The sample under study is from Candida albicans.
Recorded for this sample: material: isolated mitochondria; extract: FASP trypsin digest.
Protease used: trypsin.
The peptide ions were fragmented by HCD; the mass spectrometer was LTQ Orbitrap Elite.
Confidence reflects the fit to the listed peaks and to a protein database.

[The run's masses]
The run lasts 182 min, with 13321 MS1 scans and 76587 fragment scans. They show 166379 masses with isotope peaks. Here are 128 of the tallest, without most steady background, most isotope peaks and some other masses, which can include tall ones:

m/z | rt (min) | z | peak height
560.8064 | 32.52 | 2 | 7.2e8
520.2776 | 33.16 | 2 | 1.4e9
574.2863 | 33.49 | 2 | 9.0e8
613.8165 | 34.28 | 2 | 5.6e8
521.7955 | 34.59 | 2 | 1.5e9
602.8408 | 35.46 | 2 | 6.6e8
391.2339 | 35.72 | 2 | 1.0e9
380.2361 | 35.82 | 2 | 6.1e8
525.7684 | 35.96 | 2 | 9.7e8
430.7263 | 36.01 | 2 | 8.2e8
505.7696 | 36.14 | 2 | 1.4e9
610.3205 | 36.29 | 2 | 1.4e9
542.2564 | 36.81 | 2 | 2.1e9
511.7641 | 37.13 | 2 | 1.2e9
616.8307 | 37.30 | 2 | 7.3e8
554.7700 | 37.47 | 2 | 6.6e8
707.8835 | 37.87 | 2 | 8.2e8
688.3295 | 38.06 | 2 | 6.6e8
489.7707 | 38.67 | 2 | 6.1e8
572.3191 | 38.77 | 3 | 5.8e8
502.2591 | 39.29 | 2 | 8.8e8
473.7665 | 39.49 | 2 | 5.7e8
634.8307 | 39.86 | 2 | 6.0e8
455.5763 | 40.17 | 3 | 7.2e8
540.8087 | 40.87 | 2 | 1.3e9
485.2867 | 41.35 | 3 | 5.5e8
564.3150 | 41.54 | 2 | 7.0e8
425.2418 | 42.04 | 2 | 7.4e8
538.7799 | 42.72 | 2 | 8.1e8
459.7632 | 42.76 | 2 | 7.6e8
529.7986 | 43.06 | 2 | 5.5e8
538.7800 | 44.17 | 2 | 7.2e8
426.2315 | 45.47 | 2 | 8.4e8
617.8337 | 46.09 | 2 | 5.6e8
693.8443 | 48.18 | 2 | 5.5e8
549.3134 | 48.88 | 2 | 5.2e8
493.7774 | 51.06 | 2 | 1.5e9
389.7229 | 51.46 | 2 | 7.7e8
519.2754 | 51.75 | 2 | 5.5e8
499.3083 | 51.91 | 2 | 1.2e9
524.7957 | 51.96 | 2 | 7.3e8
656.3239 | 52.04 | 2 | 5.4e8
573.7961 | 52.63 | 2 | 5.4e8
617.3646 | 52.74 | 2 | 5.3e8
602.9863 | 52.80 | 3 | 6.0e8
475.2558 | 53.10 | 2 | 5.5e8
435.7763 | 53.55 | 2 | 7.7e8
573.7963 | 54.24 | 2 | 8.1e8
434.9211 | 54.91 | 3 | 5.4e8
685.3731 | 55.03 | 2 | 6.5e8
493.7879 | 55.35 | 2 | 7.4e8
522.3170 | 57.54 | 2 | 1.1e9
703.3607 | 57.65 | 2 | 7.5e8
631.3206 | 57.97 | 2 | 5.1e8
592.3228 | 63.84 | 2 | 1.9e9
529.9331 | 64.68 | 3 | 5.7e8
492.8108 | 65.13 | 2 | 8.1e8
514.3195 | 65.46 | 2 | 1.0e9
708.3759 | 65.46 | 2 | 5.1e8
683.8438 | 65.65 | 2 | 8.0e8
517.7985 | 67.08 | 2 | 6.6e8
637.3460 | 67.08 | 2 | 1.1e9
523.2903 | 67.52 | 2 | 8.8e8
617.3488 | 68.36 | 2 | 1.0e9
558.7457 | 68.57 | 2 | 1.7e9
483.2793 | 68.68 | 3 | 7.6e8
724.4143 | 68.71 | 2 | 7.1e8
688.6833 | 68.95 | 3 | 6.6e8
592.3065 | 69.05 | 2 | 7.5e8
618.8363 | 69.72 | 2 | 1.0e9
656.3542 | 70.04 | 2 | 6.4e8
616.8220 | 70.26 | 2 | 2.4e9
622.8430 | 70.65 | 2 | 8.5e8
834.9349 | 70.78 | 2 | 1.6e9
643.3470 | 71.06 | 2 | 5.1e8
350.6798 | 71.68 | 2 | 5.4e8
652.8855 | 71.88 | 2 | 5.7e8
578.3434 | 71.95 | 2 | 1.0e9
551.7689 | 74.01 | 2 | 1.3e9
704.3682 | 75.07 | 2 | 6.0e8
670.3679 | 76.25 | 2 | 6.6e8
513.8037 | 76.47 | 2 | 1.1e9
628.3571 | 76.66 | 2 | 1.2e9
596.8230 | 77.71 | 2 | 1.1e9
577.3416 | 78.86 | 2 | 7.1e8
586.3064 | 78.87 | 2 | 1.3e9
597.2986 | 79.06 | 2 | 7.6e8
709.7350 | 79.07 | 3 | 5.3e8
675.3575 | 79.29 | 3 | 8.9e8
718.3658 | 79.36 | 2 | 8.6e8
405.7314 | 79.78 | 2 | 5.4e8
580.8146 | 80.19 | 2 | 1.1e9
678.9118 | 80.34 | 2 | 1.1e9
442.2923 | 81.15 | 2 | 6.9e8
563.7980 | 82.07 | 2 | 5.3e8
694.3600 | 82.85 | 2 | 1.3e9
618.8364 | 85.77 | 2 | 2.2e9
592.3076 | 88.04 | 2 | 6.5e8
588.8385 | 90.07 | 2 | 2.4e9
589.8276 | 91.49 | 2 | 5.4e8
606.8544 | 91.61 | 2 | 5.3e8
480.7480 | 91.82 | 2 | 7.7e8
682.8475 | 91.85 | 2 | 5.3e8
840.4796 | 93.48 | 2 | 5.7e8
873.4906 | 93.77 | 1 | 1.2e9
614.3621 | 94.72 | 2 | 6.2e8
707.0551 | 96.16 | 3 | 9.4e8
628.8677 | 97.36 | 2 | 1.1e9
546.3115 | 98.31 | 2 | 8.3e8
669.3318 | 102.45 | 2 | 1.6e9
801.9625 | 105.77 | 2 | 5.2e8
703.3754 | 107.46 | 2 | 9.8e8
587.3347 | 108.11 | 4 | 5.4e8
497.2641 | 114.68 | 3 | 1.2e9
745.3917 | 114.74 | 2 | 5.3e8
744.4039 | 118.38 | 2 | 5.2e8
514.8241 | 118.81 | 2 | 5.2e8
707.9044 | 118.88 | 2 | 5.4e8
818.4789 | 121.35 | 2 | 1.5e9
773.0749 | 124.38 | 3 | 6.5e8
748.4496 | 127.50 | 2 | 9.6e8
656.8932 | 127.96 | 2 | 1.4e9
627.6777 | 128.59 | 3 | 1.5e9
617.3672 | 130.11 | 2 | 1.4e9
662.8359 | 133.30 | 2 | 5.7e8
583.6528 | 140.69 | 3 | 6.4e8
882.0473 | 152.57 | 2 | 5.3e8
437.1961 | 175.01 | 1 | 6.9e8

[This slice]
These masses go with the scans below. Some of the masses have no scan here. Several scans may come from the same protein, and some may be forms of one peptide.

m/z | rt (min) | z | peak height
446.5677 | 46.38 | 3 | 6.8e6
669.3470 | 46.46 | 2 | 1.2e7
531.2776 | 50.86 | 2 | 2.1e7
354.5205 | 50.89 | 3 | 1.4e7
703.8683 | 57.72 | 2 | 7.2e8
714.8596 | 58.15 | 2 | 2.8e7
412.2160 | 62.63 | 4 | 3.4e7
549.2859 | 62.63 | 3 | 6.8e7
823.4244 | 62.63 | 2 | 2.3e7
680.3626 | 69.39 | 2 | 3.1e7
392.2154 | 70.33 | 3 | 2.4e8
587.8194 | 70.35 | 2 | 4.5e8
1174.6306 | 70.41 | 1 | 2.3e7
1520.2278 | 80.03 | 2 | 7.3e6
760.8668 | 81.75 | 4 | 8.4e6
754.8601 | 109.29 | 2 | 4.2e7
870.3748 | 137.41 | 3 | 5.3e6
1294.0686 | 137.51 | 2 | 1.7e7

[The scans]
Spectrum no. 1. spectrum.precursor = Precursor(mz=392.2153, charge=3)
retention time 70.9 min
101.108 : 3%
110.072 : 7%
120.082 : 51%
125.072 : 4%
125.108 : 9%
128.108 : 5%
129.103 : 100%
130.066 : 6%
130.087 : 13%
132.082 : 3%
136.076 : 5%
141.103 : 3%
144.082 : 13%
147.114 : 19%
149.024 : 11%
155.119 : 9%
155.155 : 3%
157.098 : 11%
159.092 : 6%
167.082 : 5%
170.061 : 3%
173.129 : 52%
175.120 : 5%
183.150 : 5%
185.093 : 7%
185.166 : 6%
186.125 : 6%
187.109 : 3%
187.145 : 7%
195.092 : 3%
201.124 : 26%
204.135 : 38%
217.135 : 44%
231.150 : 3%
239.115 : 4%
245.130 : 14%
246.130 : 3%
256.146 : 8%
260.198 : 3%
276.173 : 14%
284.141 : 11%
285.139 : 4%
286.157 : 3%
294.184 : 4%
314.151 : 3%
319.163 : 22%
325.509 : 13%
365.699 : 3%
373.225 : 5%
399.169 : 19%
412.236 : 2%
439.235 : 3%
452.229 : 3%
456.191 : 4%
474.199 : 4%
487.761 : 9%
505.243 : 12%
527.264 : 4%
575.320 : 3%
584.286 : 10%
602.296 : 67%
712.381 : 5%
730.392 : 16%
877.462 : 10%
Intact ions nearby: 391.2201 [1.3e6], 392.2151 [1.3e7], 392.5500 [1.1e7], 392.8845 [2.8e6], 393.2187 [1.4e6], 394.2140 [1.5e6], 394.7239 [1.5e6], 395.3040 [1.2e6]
What each peak is: 147.114 (y1 +K), 204.135 (y2 +G), 319.163 (y3 +D), 505.243 (y4 +W), 602.296 (y5 +P), 730.392 (y6 +K), 365.699 (y6^2+), 877.462 (y7 +F), 439.235 (y7^2+), 487.761 (y8^2+ +P), 325.509 (y8^3+), 201.124 (b2 +LS), 129.103 (y1-H2O), 130.087 (y1-NH3), 186.125 (y2-H2O), 187.109 (y2-NH3), 584.286 (y5-H2O), 712.381 (y6-H2O), 173.129 (a2), 157.098 (int(SP-CO)), 167.082 (int(SP-H2O)), 185.093 (int(SP)), 217.135 (int(PF-CO)), 245.130 (int(PF)), 256.146 (int(PW-CO)), 276.173 (int(FK)), 284.141 (int(PW)), 373.225 (int(PFK)), 399.169 (int(PWD)), 412.236 (int(KPW)), 456.191 (int(PWDG)), 527.264 (int(KPWD)), 101.108 (imm. K), 120.082 (imm. F), 159.092 (imm. W)
Candidates, best first:
- LSPFKPWDGK	99%

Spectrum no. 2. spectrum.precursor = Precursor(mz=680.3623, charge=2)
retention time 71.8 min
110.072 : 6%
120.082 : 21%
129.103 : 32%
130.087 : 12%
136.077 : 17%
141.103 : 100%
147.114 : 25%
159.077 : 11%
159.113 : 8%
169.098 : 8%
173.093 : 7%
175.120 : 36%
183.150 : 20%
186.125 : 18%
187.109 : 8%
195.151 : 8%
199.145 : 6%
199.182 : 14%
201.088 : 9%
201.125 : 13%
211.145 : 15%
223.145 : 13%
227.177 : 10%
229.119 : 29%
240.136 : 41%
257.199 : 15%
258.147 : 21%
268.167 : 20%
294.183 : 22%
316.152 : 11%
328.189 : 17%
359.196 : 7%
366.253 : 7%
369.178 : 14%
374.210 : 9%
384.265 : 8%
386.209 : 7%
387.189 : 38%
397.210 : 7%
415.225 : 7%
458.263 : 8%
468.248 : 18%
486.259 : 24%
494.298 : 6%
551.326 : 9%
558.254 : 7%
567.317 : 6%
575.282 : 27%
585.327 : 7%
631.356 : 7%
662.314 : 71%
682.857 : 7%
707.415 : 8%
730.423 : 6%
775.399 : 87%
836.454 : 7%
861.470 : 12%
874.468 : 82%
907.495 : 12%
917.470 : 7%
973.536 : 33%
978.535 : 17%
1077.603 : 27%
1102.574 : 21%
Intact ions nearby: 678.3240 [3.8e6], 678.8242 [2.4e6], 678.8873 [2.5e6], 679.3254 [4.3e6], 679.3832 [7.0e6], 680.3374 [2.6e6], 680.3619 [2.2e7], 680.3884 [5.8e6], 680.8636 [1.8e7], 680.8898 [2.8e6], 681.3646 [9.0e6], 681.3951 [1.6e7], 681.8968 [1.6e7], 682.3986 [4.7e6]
What each peak is: 175.120 (y1 +R), 575.282 (y5), 662.314 (y6 +S), 775.399 (y7 +I), 874.468 (y8 +V), 973.536 (y9 +V), 1102.574 (y10 +E), 159.077 (b2 +AS), 258.147 (b3 +V), 387.189 (b4 +E), 486.259 (b5 +V), 585.327 (b6 +V), 558.254 (y5-NH3), 240.136 (b3-H2O), 369.178 (b4-H2O), 468.248 (b5-H2O), 567.317 (b6-H2O), 359.196 (a4), 458.263 (a5), 159.113 (int(SV-CO)), 169.098 (int(SV-H2O)), 187.109 (int(SV)), 199.145 (int(VV)), 201.125 (int(IS)), 229.119 (int(VE)), 316.152 (int(SVE)), 328.189 (int(VEV))
Candidates, best first:
- ASVEVVISPTSDR	99%

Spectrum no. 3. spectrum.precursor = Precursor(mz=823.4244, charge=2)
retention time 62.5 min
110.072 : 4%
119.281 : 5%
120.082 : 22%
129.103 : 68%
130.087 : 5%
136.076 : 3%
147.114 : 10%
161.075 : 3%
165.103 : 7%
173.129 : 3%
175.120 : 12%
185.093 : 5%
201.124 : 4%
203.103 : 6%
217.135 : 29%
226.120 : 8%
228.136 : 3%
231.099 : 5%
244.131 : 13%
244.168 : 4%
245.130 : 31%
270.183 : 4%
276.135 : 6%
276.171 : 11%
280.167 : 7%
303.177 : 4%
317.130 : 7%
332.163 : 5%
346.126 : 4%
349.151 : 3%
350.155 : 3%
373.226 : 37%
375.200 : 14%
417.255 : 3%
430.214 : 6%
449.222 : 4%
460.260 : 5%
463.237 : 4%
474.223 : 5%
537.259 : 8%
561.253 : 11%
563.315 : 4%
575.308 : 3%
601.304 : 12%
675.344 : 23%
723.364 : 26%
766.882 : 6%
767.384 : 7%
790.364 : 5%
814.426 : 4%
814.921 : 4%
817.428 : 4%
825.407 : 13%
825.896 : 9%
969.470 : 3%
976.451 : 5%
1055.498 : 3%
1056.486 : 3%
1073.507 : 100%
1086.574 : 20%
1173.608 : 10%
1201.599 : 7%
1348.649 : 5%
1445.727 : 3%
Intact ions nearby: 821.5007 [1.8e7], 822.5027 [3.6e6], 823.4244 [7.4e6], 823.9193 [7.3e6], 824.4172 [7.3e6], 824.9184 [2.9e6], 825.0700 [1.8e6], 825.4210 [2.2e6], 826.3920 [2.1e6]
Relative to scan 1, the neutral mass is about 471.21 Da heavier. The peaks in common include that scan's b2. Shifted by that mass: that scan's y2 to 675.344 (y6 here), y3 to 790.364 (y7 here), y4 to 976.451 (y8 here), y5 to 1073.507 (y9 here), y6 to 1201.599 (y10 here).
What each peak is: 175.120 (y1 +R), 375.200 (y3 +AE), 675.344 (y6 +GKD), 790.364 (y7 +D), 976.451 (y8 +W), 1073.507 (y9 +P), 537.259 (y9^2+), 1201.599 (y10 +K), 601.304 (y10^2+), 1445.727 (y12 +PF), 723.364 (y12^2+), 766.882 (y13^2+ +S), 201.124 (b2 +LS), 1055.498 (y9-H2O), 1056.486 (y9-NH3), 280.167 (b3-H2O), 173.129 (a2), 270.183 (a3), 814.426 (p-H2O^2+), 185.093 (int(SP)), 217.135 (int(PF-CO)), 244.131 (int(KD)), 245.130 (int(PF)), 276.171 (int(FK)), 332.163 (int(SPF)), 373.226 (int(PFK)), 460.260 (int(SPFK)), 120.082 (imm. F), 767.384 (y13^2+ M+1), 814.921 (p-H2O^2+ M+1)
Candidates, best first:
- LSPFKPWDGKDAER	99%

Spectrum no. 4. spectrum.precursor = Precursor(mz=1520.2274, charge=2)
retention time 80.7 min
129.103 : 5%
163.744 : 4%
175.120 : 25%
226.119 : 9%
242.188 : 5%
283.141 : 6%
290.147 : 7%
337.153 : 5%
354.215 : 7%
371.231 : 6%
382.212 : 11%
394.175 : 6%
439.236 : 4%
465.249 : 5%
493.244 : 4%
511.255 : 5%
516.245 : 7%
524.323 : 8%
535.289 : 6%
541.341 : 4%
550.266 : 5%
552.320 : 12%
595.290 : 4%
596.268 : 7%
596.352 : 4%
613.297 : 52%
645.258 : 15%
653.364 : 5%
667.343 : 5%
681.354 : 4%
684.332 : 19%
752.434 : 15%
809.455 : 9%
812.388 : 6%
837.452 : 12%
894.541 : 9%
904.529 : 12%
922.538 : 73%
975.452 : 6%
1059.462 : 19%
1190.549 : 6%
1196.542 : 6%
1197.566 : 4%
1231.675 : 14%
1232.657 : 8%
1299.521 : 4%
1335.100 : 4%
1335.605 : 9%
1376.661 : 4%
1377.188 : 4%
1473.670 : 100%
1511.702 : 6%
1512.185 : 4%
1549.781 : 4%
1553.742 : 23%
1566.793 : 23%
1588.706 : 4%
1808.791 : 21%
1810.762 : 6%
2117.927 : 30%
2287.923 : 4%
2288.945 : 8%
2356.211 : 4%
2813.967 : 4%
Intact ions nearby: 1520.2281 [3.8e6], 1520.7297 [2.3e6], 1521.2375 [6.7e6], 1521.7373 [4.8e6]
What each peak is: 175.120 (y1 +R), 290.147 (y2 +D), 516.245 (y4 +PE), 613.297 (y5 +P), 684.332 (y6 +A), 812.388 (y7 +Q), 975.452 (y8 +Y), 1190.549 (y10 +NT), 1473.670 (y13 +PGE), 1588.706 (y14 +D), 1808.791 (y16 +GY), 2117.927 (y19 +PPD), 1059.462 (y19^2+), 242.188 (b2 +LK), 371.231 (b3 +E), 653.364 (b6 +PQG), 752.434 (b7 +V), 809.455 (b8 +G), 922.538 (b9 +L), 1231.675 (b12 +PPD), 1566.793 (b15 +GYD), 595.290 (y5-H2O), 596.268 (y5-NH3), 904.529 (b9-H2O), 894.541 (a9), 1511.702 (p-NH3^2+), 226.119 (int(PQ)), 283.141 (int(PQG)), 382.212 (int(PQGV)), 552.320 (int(PQGVGL)), 645.258 (int(PPDGYD))
Candidates, best first:
- LKEPQGVGLPPDGYDPGENTYQAPPEDR	99%

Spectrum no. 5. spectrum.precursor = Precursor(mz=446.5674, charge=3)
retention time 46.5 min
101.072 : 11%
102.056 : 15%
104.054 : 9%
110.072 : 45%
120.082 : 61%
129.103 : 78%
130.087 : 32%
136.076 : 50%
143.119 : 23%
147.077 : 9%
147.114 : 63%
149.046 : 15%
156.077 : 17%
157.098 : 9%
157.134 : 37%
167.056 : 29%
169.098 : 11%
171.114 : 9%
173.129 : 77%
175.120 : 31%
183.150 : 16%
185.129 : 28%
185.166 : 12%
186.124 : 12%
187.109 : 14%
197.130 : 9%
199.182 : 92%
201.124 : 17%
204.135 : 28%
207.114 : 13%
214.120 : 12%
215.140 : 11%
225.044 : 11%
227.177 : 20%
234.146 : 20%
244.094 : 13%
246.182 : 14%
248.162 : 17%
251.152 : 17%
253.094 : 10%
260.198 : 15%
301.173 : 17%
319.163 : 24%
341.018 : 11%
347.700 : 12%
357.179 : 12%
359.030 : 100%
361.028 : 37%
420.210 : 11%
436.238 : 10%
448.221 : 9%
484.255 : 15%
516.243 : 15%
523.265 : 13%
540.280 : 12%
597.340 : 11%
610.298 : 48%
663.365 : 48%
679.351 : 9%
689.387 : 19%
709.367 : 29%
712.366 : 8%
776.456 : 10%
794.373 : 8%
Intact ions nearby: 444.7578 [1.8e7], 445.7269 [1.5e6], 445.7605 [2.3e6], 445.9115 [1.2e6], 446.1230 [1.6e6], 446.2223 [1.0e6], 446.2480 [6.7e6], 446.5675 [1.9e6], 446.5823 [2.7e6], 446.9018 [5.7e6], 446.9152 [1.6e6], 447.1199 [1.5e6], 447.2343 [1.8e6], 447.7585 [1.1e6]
What each peak is: 175.120 (y1 +R), 523.265 (y4 +SFN), 610.298 (y5 +S), 709.367 (y6 +V), 516.243 (b5), 120.082 (imm. F)
Candidates, best first:
- GDKNTIVSSFNR	90%

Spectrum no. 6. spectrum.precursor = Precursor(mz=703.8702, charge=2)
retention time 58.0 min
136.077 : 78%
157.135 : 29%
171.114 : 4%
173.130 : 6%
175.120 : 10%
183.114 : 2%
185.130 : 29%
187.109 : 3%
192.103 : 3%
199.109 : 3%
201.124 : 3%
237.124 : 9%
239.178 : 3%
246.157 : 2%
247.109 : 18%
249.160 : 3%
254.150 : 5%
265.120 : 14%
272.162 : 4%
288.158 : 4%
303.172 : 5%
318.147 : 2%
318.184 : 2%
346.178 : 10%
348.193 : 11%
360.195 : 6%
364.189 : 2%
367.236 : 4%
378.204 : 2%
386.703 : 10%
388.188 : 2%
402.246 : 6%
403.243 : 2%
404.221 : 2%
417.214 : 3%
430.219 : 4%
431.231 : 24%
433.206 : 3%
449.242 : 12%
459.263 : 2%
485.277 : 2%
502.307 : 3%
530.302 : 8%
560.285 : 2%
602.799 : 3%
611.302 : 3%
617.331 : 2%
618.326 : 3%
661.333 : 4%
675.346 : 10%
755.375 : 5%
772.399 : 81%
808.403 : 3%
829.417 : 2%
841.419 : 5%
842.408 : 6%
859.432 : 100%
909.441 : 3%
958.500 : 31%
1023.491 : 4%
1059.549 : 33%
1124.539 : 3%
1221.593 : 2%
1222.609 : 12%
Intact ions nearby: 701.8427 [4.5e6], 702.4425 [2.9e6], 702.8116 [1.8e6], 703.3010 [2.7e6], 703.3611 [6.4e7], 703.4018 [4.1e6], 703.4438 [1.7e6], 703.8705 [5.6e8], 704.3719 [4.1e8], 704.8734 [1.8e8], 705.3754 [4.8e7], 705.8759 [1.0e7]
What each peak is: 175.120 (y1 +R), 402.246 (y3 +QV), 618.326 (y5 +SE), 675.346 (y6 +G), 772.399 (y7 +P), 386.703 (y7^2+), 859.432 (y8 +S), 430.219 (y8^2+), 958.500 (y9 +V), 1059.549 (y10 +T), 1222.609 (y11 +Y), 185.130 (b2 +AL), 348.193 (b3 +Y), 449.242 (b4 +T), 755.375 (y7-NH3), 841.419 (y8-H2O), 842.408 (y8-NH3), 602.799 (y11-H2O^2+), 431.231 (b4-H2O), 530.302 (b5-H2O), 617.331 (b6-H2O), 157.135 (a2), 173.130 (int(TV-CO)), 183.114 (int(TV-H2O)), 187.109 (int(VS)), 201.124 (int(TV)), 237.124 (int(YT-CO)), 247.109 (int(YT-H2O)), 265.120 (int(YT)), 288.158 (int(TVS)), 346.178 (int(YTV-H2O)), 360.195 (int(LYT-H2O)), 364.189 (int(YTV)), 378.204 (int(LYT)), 136.077 (imm. Y)
Candidates, best first:
- ALYTVSPGSEQVR	99%
Further peaks fit a co-eluting peptide: ALPTNTFTGQEAR (2+), giving 246.157 (y2), 560.285 (y5), 661.333 (y6), 808.403 (y7), 909.441 (y8), 1023.491 (y9), 1124.539 (y10), 1221.593 (y11)

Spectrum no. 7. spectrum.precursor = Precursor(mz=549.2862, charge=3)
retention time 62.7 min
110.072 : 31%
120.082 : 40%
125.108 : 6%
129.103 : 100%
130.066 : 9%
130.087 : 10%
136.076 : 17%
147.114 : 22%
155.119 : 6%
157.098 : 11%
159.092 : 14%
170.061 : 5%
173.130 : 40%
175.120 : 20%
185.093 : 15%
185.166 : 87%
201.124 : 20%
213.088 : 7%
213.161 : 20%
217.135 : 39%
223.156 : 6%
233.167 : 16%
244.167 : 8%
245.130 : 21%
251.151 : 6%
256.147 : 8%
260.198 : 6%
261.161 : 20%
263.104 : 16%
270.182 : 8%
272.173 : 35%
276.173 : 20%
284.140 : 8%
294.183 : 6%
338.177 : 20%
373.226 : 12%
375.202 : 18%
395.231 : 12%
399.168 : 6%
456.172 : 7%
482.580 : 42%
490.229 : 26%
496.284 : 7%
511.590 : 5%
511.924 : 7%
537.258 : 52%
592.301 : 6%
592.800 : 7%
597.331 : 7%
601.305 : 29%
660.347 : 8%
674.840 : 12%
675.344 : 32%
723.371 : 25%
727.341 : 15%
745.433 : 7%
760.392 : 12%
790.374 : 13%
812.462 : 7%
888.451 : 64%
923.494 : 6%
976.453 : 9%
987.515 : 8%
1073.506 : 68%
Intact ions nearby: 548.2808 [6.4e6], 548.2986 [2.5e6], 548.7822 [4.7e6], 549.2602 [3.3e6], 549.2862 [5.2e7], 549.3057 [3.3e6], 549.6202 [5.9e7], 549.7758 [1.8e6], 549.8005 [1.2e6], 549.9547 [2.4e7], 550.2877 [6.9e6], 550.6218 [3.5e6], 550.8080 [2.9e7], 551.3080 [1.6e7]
The same neutral mass as scan 3, at another charge and at about the same time. Shared peaks include scan 3's y3, y6, y7, y8, y9, y9^2+, y10^2+ and y12^2+.
What each peak is: 175.120 (y1 +R), 375.202 (y3 +AE), 490.229 (y4 +D), 675.344 (y6 +GK), 338.177 (y6^2+), 790.374 (y7 +D), 976.453 (y8 +W), 1073.506 (y9 +P), 537.258 (y9^2+), 601.305 (y10^2+ +K), 674.840 (y11^2+ +F), 723.371 (y12^2+ +P), 482.580 (y12^3+), 511.590 (y13^3+ +S), 201.124 (b2 +LS), 592.301 (y10-H2O^2+), 173.130 (a2), 270.182 (a3), 373.226 (int(PFK)), 399.168 (int(PWD)), 120.082 (imm. F), 159.092 (imm. W), 511.924 (y13^3+ M+1), 592.800 (y10-H2O^2+ M+1)
Candidates, best first:
- LSPFKPWDGKDAER	99%

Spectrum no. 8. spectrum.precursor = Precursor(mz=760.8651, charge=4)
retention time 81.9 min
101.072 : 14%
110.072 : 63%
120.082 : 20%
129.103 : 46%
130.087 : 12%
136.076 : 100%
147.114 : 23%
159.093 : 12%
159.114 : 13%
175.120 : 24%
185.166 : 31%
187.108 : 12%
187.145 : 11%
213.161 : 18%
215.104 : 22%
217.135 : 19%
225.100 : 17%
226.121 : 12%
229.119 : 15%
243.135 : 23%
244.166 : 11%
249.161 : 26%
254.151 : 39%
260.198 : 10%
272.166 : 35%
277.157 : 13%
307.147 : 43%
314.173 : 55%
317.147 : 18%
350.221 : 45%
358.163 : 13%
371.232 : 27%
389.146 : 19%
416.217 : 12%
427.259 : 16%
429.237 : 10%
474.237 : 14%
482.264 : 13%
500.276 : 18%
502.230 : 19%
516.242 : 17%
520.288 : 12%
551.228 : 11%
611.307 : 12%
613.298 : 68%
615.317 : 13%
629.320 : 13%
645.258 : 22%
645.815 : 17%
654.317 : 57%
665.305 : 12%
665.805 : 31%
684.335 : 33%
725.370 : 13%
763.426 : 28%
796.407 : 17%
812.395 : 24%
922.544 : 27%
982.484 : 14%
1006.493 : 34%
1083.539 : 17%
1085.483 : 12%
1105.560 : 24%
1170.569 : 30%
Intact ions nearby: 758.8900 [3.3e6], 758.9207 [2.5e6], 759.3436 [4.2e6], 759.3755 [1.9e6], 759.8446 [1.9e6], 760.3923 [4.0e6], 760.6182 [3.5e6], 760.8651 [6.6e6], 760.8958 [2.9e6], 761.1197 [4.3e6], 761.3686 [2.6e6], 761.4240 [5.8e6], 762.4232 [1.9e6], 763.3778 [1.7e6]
What each peak is: 175.120 (y1 +R), 516.242 (y4 +PED), 613.298 (y5 +P), 307.147 (y5^2+), 684.335 (y6 +A), 812.395 (y7 +Q), 371.232 (b3 +LKE), 922.544 (b9), 982.484 (b19^2+), 645.258 (int(PPDGYD)), 101.072 (imm. Q), 136.076 (imm. Y)
Candidates, best first:
- LKEPQGVGLPPDGYDPGENTYQAPPEDR isolated at M+1	50%
- LKEPQGVGLPPDGYDPGEN(deam)TYQAPPEDR	35%

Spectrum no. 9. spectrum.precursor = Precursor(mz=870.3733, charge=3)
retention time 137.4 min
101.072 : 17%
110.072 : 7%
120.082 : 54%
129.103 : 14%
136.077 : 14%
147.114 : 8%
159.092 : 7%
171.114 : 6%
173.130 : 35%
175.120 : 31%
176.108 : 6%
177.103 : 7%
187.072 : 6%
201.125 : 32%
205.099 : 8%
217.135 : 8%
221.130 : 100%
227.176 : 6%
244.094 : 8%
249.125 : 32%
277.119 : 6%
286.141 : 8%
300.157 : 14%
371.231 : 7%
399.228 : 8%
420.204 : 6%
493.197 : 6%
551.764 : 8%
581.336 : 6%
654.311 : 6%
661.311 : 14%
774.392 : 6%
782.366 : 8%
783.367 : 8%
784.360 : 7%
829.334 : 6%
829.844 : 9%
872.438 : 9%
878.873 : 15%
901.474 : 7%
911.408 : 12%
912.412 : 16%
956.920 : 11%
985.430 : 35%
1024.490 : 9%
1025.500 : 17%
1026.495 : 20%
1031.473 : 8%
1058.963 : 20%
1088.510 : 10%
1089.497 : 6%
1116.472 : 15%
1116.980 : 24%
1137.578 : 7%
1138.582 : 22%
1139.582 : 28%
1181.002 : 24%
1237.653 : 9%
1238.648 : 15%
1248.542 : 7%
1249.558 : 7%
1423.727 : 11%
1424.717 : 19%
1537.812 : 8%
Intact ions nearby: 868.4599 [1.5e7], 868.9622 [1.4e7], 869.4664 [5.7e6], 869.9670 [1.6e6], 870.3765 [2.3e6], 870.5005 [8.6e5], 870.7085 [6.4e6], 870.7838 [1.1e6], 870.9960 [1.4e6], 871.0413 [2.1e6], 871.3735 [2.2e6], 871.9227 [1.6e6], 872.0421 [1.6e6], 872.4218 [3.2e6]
What each peak is: -
Candidates, best first: unknown

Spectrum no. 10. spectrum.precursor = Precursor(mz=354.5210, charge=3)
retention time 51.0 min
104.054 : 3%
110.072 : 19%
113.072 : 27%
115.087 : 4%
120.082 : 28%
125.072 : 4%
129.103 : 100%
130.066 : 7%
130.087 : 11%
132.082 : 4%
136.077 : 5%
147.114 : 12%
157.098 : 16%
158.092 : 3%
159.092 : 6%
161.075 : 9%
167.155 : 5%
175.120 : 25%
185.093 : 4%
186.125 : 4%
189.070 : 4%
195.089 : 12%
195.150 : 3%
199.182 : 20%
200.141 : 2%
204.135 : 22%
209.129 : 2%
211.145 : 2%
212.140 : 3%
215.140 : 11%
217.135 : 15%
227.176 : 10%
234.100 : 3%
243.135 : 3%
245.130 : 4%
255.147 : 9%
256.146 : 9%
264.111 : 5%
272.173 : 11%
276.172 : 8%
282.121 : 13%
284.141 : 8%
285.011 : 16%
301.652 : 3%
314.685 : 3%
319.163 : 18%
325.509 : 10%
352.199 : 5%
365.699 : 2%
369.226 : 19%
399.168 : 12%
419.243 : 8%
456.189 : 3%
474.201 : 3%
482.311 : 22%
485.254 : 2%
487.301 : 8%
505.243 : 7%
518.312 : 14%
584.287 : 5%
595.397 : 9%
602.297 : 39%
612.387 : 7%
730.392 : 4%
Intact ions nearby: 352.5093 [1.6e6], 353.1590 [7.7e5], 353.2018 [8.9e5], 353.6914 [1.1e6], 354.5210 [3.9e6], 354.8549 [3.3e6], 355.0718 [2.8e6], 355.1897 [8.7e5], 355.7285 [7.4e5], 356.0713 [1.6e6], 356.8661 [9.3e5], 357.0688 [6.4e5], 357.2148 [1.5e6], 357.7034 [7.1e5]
Relative to scan 1, this peptide measures about 113.08 Da lighter. Shared peaks include that scan's y1, y2, y3, y4, y5, y6, y6^2+ and y8^3+.
What each peak is: 147.114 (y1 +K), 204.135 (y2 +G), 319.163 (y3 +D), 505.243 (y4 +W), 602.297 (y5 +P), 301.652 (y5^2+), 730.392 (y6 +K), 365.699 (y6^2+), 325.509 (y8^3+ +PF), 185.093 (b2 +SP), 129.103 (y1-H2O), 130.087 (y1-NH3), 186.125 (y2-H2O), 584.287 (y5-H2O), 157.098 (a2), 399.168 (int(PWD)), 456.189 (int(PWDG)), 120.082 (imm. F), 159.092 (imm. W)
Candidates, best first:
- SPFKPWDGK	99%

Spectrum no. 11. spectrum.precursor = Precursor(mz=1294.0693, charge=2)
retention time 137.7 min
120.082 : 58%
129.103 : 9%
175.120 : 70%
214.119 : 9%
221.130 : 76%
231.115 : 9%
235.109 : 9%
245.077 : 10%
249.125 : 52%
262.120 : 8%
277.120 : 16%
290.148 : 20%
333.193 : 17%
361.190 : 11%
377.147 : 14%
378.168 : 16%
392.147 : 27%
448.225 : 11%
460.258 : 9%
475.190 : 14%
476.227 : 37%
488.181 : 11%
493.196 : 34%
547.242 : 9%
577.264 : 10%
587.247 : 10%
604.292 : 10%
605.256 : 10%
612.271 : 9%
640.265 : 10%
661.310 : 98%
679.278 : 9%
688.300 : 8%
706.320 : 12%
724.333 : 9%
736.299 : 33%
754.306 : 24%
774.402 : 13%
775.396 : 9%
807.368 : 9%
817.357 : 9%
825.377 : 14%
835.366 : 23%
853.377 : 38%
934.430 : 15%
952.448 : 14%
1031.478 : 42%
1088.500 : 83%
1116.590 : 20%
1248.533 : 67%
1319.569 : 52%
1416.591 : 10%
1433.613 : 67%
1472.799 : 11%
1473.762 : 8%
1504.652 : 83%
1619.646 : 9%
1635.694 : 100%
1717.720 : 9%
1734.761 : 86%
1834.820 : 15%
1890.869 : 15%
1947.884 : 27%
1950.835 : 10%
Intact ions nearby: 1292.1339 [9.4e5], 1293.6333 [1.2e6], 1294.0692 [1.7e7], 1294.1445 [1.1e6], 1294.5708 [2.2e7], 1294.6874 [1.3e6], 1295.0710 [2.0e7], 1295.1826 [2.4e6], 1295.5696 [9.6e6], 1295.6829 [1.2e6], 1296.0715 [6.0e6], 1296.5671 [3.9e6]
What each peak is: 175.120 (y1 +R), 290.148 (y2 +D), 476.227 (y3 +W), 604.292 (y4 +Q), 661.310 (y5 +G), 774.402 (y6 +I), 934.430 (y7 +C(cam)), 1031.478 (y8 +P), 1088.500 (y9 +G), 1248.533 (y10 +C(cam)), 1319.569 (y11 +A), 1433.613 (y12 +N), 1504.652 (y13 +A), 1635.694 (y14 +M), 1734.761 (y15 +V), 1890.869 (y17 +GV), 1947.884 (y18 +G), 249.125 (b2 +TF), 378.168 (b3 +E), 493.196 (b4 +D), 640.265 (b5 +F), 754.306 (b7 +GG), 853.377 (b8 +V), 952.448 (b9 +V), 1416.591 (y12-NH3), 1717.720 (y15-NH3), 231.115 (b2-H2O), 475.190 (b4-H2O), 679.278 (b6-H2O), 736.299 (b7-H2O), 835.366 (b8-H2O), 221.130 (a2), 612.271 (a5), 825.377 (a8), 214.119 (int(GGV)), 245.077 (int(ED)), 262.120 (int(FGG)), 277.120 (int(FE)), 361.190 (int(FGGV)), 377.147 (int(DFGG)), 392.147 (int(FED)), 120.082 (imm. F)
Candidates, best first:
- TFEDFGGVVMANAC(cam)GPC(cam)IGQWDR	99%

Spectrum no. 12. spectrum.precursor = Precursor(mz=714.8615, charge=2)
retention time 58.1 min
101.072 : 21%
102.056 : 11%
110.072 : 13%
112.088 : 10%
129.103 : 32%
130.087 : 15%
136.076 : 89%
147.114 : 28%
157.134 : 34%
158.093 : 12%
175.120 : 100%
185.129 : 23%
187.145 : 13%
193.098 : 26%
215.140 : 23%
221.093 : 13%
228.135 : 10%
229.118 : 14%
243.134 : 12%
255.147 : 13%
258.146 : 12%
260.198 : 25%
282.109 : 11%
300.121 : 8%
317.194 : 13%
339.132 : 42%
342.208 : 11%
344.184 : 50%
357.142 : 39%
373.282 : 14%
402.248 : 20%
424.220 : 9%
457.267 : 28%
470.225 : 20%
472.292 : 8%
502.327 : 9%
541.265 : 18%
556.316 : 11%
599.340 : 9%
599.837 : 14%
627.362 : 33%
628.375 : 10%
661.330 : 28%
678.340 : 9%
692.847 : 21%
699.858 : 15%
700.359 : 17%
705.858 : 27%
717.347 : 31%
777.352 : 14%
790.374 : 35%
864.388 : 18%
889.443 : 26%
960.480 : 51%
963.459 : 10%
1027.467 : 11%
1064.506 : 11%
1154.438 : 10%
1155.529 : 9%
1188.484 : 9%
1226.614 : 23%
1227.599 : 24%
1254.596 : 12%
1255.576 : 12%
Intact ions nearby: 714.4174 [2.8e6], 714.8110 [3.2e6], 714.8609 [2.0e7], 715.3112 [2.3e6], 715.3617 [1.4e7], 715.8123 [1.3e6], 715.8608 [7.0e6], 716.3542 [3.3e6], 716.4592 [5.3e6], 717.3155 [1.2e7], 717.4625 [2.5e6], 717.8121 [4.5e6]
What each peak is: -
Candidates, best first: unknown

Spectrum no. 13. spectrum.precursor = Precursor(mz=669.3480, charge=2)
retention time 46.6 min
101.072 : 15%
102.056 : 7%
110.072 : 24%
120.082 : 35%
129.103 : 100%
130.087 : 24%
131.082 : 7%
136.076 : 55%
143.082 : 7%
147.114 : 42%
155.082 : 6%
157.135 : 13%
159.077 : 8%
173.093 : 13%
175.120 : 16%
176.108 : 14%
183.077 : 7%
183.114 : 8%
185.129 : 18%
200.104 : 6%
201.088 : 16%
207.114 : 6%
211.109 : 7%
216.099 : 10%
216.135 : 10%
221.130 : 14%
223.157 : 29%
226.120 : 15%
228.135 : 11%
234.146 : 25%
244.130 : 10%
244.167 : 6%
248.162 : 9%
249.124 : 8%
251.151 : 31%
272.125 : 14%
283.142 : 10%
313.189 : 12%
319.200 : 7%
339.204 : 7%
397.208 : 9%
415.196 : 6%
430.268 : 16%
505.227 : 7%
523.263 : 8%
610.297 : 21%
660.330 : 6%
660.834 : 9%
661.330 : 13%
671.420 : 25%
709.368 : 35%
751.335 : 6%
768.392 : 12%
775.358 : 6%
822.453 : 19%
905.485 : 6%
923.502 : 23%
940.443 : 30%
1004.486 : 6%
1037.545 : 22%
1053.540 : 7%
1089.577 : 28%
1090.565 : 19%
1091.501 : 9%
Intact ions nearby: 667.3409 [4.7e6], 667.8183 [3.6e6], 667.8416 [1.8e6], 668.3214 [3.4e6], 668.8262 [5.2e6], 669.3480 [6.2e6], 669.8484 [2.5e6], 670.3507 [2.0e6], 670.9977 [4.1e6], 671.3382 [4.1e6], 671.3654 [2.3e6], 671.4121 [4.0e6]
The same neutral mass as scan 5, at another charge and at about the same time. The peaks in common include scan 5's y1, y4, y5 and y6.
What each peak is: 175.120 (y1 +R), 523.263 (y4 +SFN), 610.297 (y5 +S), 709.368 (y6 +V), 822.453 (y7 +I), 923.502 (y8 +T), 1037.545 (y9 +N), 415.196 (b4), 905.485 (y8-H2O), 283.142 (b3-H2O), 660.834 (p-NH3^2+), 120.082 (imm. F), 661.330 (p-NH3^2+ M+1)
Candidates, best first:
- GDKNTIVSSFNR	99%

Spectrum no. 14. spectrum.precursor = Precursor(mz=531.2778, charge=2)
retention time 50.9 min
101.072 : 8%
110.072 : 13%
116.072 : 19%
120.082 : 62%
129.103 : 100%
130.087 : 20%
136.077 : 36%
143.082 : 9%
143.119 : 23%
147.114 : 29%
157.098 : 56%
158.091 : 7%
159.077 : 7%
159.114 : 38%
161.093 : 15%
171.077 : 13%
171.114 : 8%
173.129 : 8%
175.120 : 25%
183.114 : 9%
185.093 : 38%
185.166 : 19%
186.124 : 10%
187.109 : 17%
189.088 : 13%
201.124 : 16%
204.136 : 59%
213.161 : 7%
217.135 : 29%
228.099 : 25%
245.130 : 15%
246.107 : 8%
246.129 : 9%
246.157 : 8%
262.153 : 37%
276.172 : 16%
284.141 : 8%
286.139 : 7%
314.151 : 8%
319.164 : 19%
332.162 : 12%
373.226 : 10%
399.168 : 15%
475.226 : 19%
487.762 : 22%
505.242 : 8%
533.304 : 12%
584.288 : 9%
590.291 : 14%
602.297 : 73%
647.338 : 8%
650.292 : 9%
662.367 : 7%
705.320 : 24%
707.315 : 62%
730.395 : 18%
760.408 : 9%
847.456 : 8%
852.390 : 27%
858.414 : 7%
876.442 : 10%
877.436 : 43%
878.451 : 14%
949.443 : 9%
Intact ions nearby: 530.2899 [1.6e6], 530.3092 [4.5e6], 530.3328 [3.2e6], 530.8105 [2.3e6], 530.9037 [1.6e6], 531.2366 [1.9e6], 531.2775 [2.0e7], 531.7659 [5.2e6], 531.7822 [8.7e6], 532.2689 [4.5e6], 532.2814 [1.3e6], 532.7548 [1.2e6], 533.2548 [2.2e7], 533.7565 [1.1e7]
The same neutral mass as scan 10, at another charge and at about the same time. The peaks in common include scan 10's b2, y1, y2, y3, y4, y5 and y6.
What each peak is: 147.114 (y1 +K), 204.136 (y2 +G), 319.164 (y3 +D), 505.242 (y4 +W), 602.297 (y5 +P), 730.395 (y6 +K), 487.762 (y8^2+ +PF), 185.093 (b2 +SP), 332.162 (b3 +F), 858.414 (b7), 129.103 (y1-H2O), 130.087 (y1-NH3), 186.124 (y2-H2O), 187.109 (y2-NH3), 584.288 (y5-H2O), 314.151 (b3-H2O), 157.098 (a2), 373.226 (int(PFK)), 399.168 (int(PWD)), 120.082 (imm. F)
Candidates, best first:
- SPFKPWDGK	99%

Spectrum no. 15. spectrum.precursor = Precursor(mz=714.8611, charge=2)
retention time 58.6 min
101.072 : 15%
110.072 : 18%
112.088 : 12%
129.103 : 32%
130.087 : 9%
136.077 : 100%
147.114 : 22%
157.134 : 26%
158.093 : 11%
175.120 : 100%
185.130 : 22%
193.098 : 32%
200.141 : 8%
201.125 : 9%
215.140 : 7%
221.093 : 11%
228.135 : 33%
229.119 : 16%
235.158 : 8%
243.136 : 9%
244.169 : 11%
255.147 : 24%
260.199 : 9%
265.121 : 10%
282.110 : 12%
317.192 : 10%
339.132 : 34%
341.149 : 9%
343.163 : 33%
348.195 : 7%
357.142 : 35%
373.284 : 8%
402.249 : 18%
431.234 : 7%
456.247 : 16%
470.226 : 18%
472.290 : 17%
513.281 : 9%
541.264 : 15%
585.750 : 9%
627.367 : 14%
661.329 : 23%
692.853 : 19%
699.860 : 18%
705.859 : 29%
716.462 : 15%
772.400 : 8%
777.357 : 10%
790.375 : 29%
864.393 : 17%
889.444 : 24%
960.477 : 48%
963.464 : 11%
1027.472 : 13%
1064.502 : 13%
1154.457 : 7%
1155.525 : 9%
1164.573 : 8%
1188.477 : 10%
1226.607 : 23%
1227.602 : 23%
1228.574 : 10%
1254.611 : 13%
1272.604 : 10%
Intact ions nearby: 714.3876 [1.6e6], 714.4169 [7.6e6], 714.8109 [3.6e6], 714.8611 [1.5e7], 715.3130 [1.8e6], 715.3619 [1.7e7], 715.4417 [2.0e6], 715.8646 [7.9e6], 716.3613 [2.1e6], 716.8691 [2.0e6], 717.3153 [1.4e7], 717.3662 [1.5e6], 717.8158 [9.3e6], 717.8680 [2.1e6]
What each peak is: -
Candidates, best first: unidentified

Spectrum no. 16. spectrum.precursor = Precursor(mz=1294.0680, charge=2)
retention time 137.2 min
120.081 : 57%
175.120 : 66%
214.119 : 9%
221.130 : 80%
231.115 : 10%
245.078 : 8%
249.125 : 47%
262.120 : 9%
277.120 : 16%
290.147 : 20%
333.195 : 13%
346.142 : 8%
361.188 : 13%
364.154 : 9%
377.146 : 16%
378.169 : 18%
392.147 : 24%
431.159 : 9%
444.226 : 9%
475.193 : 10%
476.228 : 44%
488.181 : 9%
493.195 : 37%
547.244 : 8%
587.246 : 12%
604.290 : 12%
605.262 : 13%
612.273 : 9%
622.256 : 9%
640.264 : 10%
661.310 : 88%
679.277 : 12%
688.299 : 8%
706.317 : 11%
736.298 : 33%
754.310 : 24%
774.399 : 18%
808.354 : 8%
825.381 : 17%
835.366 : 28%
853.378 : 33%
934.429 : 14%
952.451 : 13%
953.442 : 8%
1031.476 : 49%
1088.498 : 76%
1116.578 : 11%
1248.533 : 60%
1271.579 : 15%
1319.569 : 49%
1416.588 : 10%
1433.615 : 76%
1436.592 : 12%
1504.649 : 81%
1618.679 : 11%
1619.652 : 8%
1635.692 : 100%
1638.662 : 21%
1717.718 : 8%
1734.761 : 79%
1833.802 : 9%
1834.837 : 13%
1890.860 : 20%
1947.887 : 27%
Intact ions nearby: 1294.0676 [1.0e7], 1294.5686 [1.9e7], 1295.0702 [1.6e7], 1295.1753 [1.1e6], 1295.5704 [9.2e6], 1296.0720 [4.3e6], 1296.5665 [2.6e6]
The same precursor as scan 11. Shared peaks include scan 11's y10, y11, y12, y13, y14, y15, y17 and y18.
What each peak is: 175.120 (y1 +R), 290.147 (y2 +D), 476.228 (y3 +W), 604.290 (y4 +Q), 661.310 (y5 +G), 774.399 (y6 +I), 934.429 (y7 +C(cam)), 1031.476 (y8 +P), 1088.498 (y9 +G), 1248.533 (y10 +C(cam)), 1319.569 (y11 +A), 1433.615 (y12 +N), 1504.649 (y13 +A), 1635.692 (y14 +M), 1734.761 (y15 +V), 1890.860 (y17 +GV), 1947.887 (y18 +G), 249.125 (b2 +TF), 378.169 (b3 +E), 493.195 (b4 +D), 640.264 (b5 +F), 754.310 (b7 +GG), 853.378 (b8 +V), 952.451 (b9 +V), 1416.588 (y12-NH3), 1618.679 (y14-NH3), 1717.718 (y15-NH3), 231.115 (b2-H2O), 622.256 (b5-H2O), 679.277 (b6-H2O), 736.298 (b7-H2O), 835.366 (b8-H2O), 221.130 (a2), 612.273 (a5), 825.381 (a8), 214.119 (int(GGV)), 245.078 (int(ED)), 262.120 (int(FGG)), 277.120 (int(FE)), 361.188 (int(FGGV)), 377.146 (int(DFGG)), 392.147 (int(FED)), 120.081 (imm. F)
Candidates, best first:
- TFEDFGGVVMANAC(cam)GPC(cam)IGQWDR	99%

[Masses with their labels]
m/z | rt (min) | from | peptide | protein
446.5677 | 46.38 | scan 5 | GDKNTIVSSFNR | ACO1
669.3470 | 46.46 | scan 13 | GDKNTIVSSFNR | ACO1
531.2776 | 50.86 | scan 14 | SPFKPWDGK | ACO1
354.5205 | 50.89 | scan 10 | SPFKPWDGK | ACO1
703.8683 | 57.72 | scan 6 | ALYTVSPGSEQVR | ACO1
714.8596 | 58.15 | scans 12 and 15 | not assigned | -
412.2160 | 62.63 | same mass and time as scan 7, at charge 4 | LSPFKPWDGKDAER | ACO1
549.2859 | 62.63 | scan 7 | LSPFKPWDGKDAER | ACO1
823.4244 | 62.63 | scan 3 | LSPFKPWDGKDAER | ACO1
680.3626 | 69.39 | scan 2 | ASVEVVISPTSDR | ACO1
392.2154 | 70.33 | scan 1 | LSPFKPWDGK | ACO1
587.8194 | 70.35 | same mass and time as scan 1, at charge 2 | LSPFKPWDGK | ACO1
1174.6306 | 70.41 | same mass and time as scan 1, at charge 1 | LSPFKPWDGK | ACO1
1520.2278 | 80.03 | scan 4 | LKEPQGVGLPPDGYDPGENTYQAPPEDR | ACO1
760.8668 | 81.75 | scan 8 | LKEPQGVGLPPDGYDPGENTYQAPPEDR isolated at M+1 (uncertain) | ACO1
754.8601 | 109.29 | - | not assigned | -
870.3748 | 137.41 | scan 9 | not assigned | -
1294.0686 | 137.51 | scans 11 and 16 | TFEDFGGVVMANAC(cam)GPC(cam)IGQWDR | ACO1

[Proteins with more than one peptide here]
- Scans 1, 2, 3, 4, 5, 6, 7, 8, 10, 11, 13, 14 and 16: 8 peptides of Aconitate hydratase, mitochondrial (ACO1, P82611). These scans cover residues 410-422, 433-455, 461-472, 522-562 and 566-579 of its 777 residues.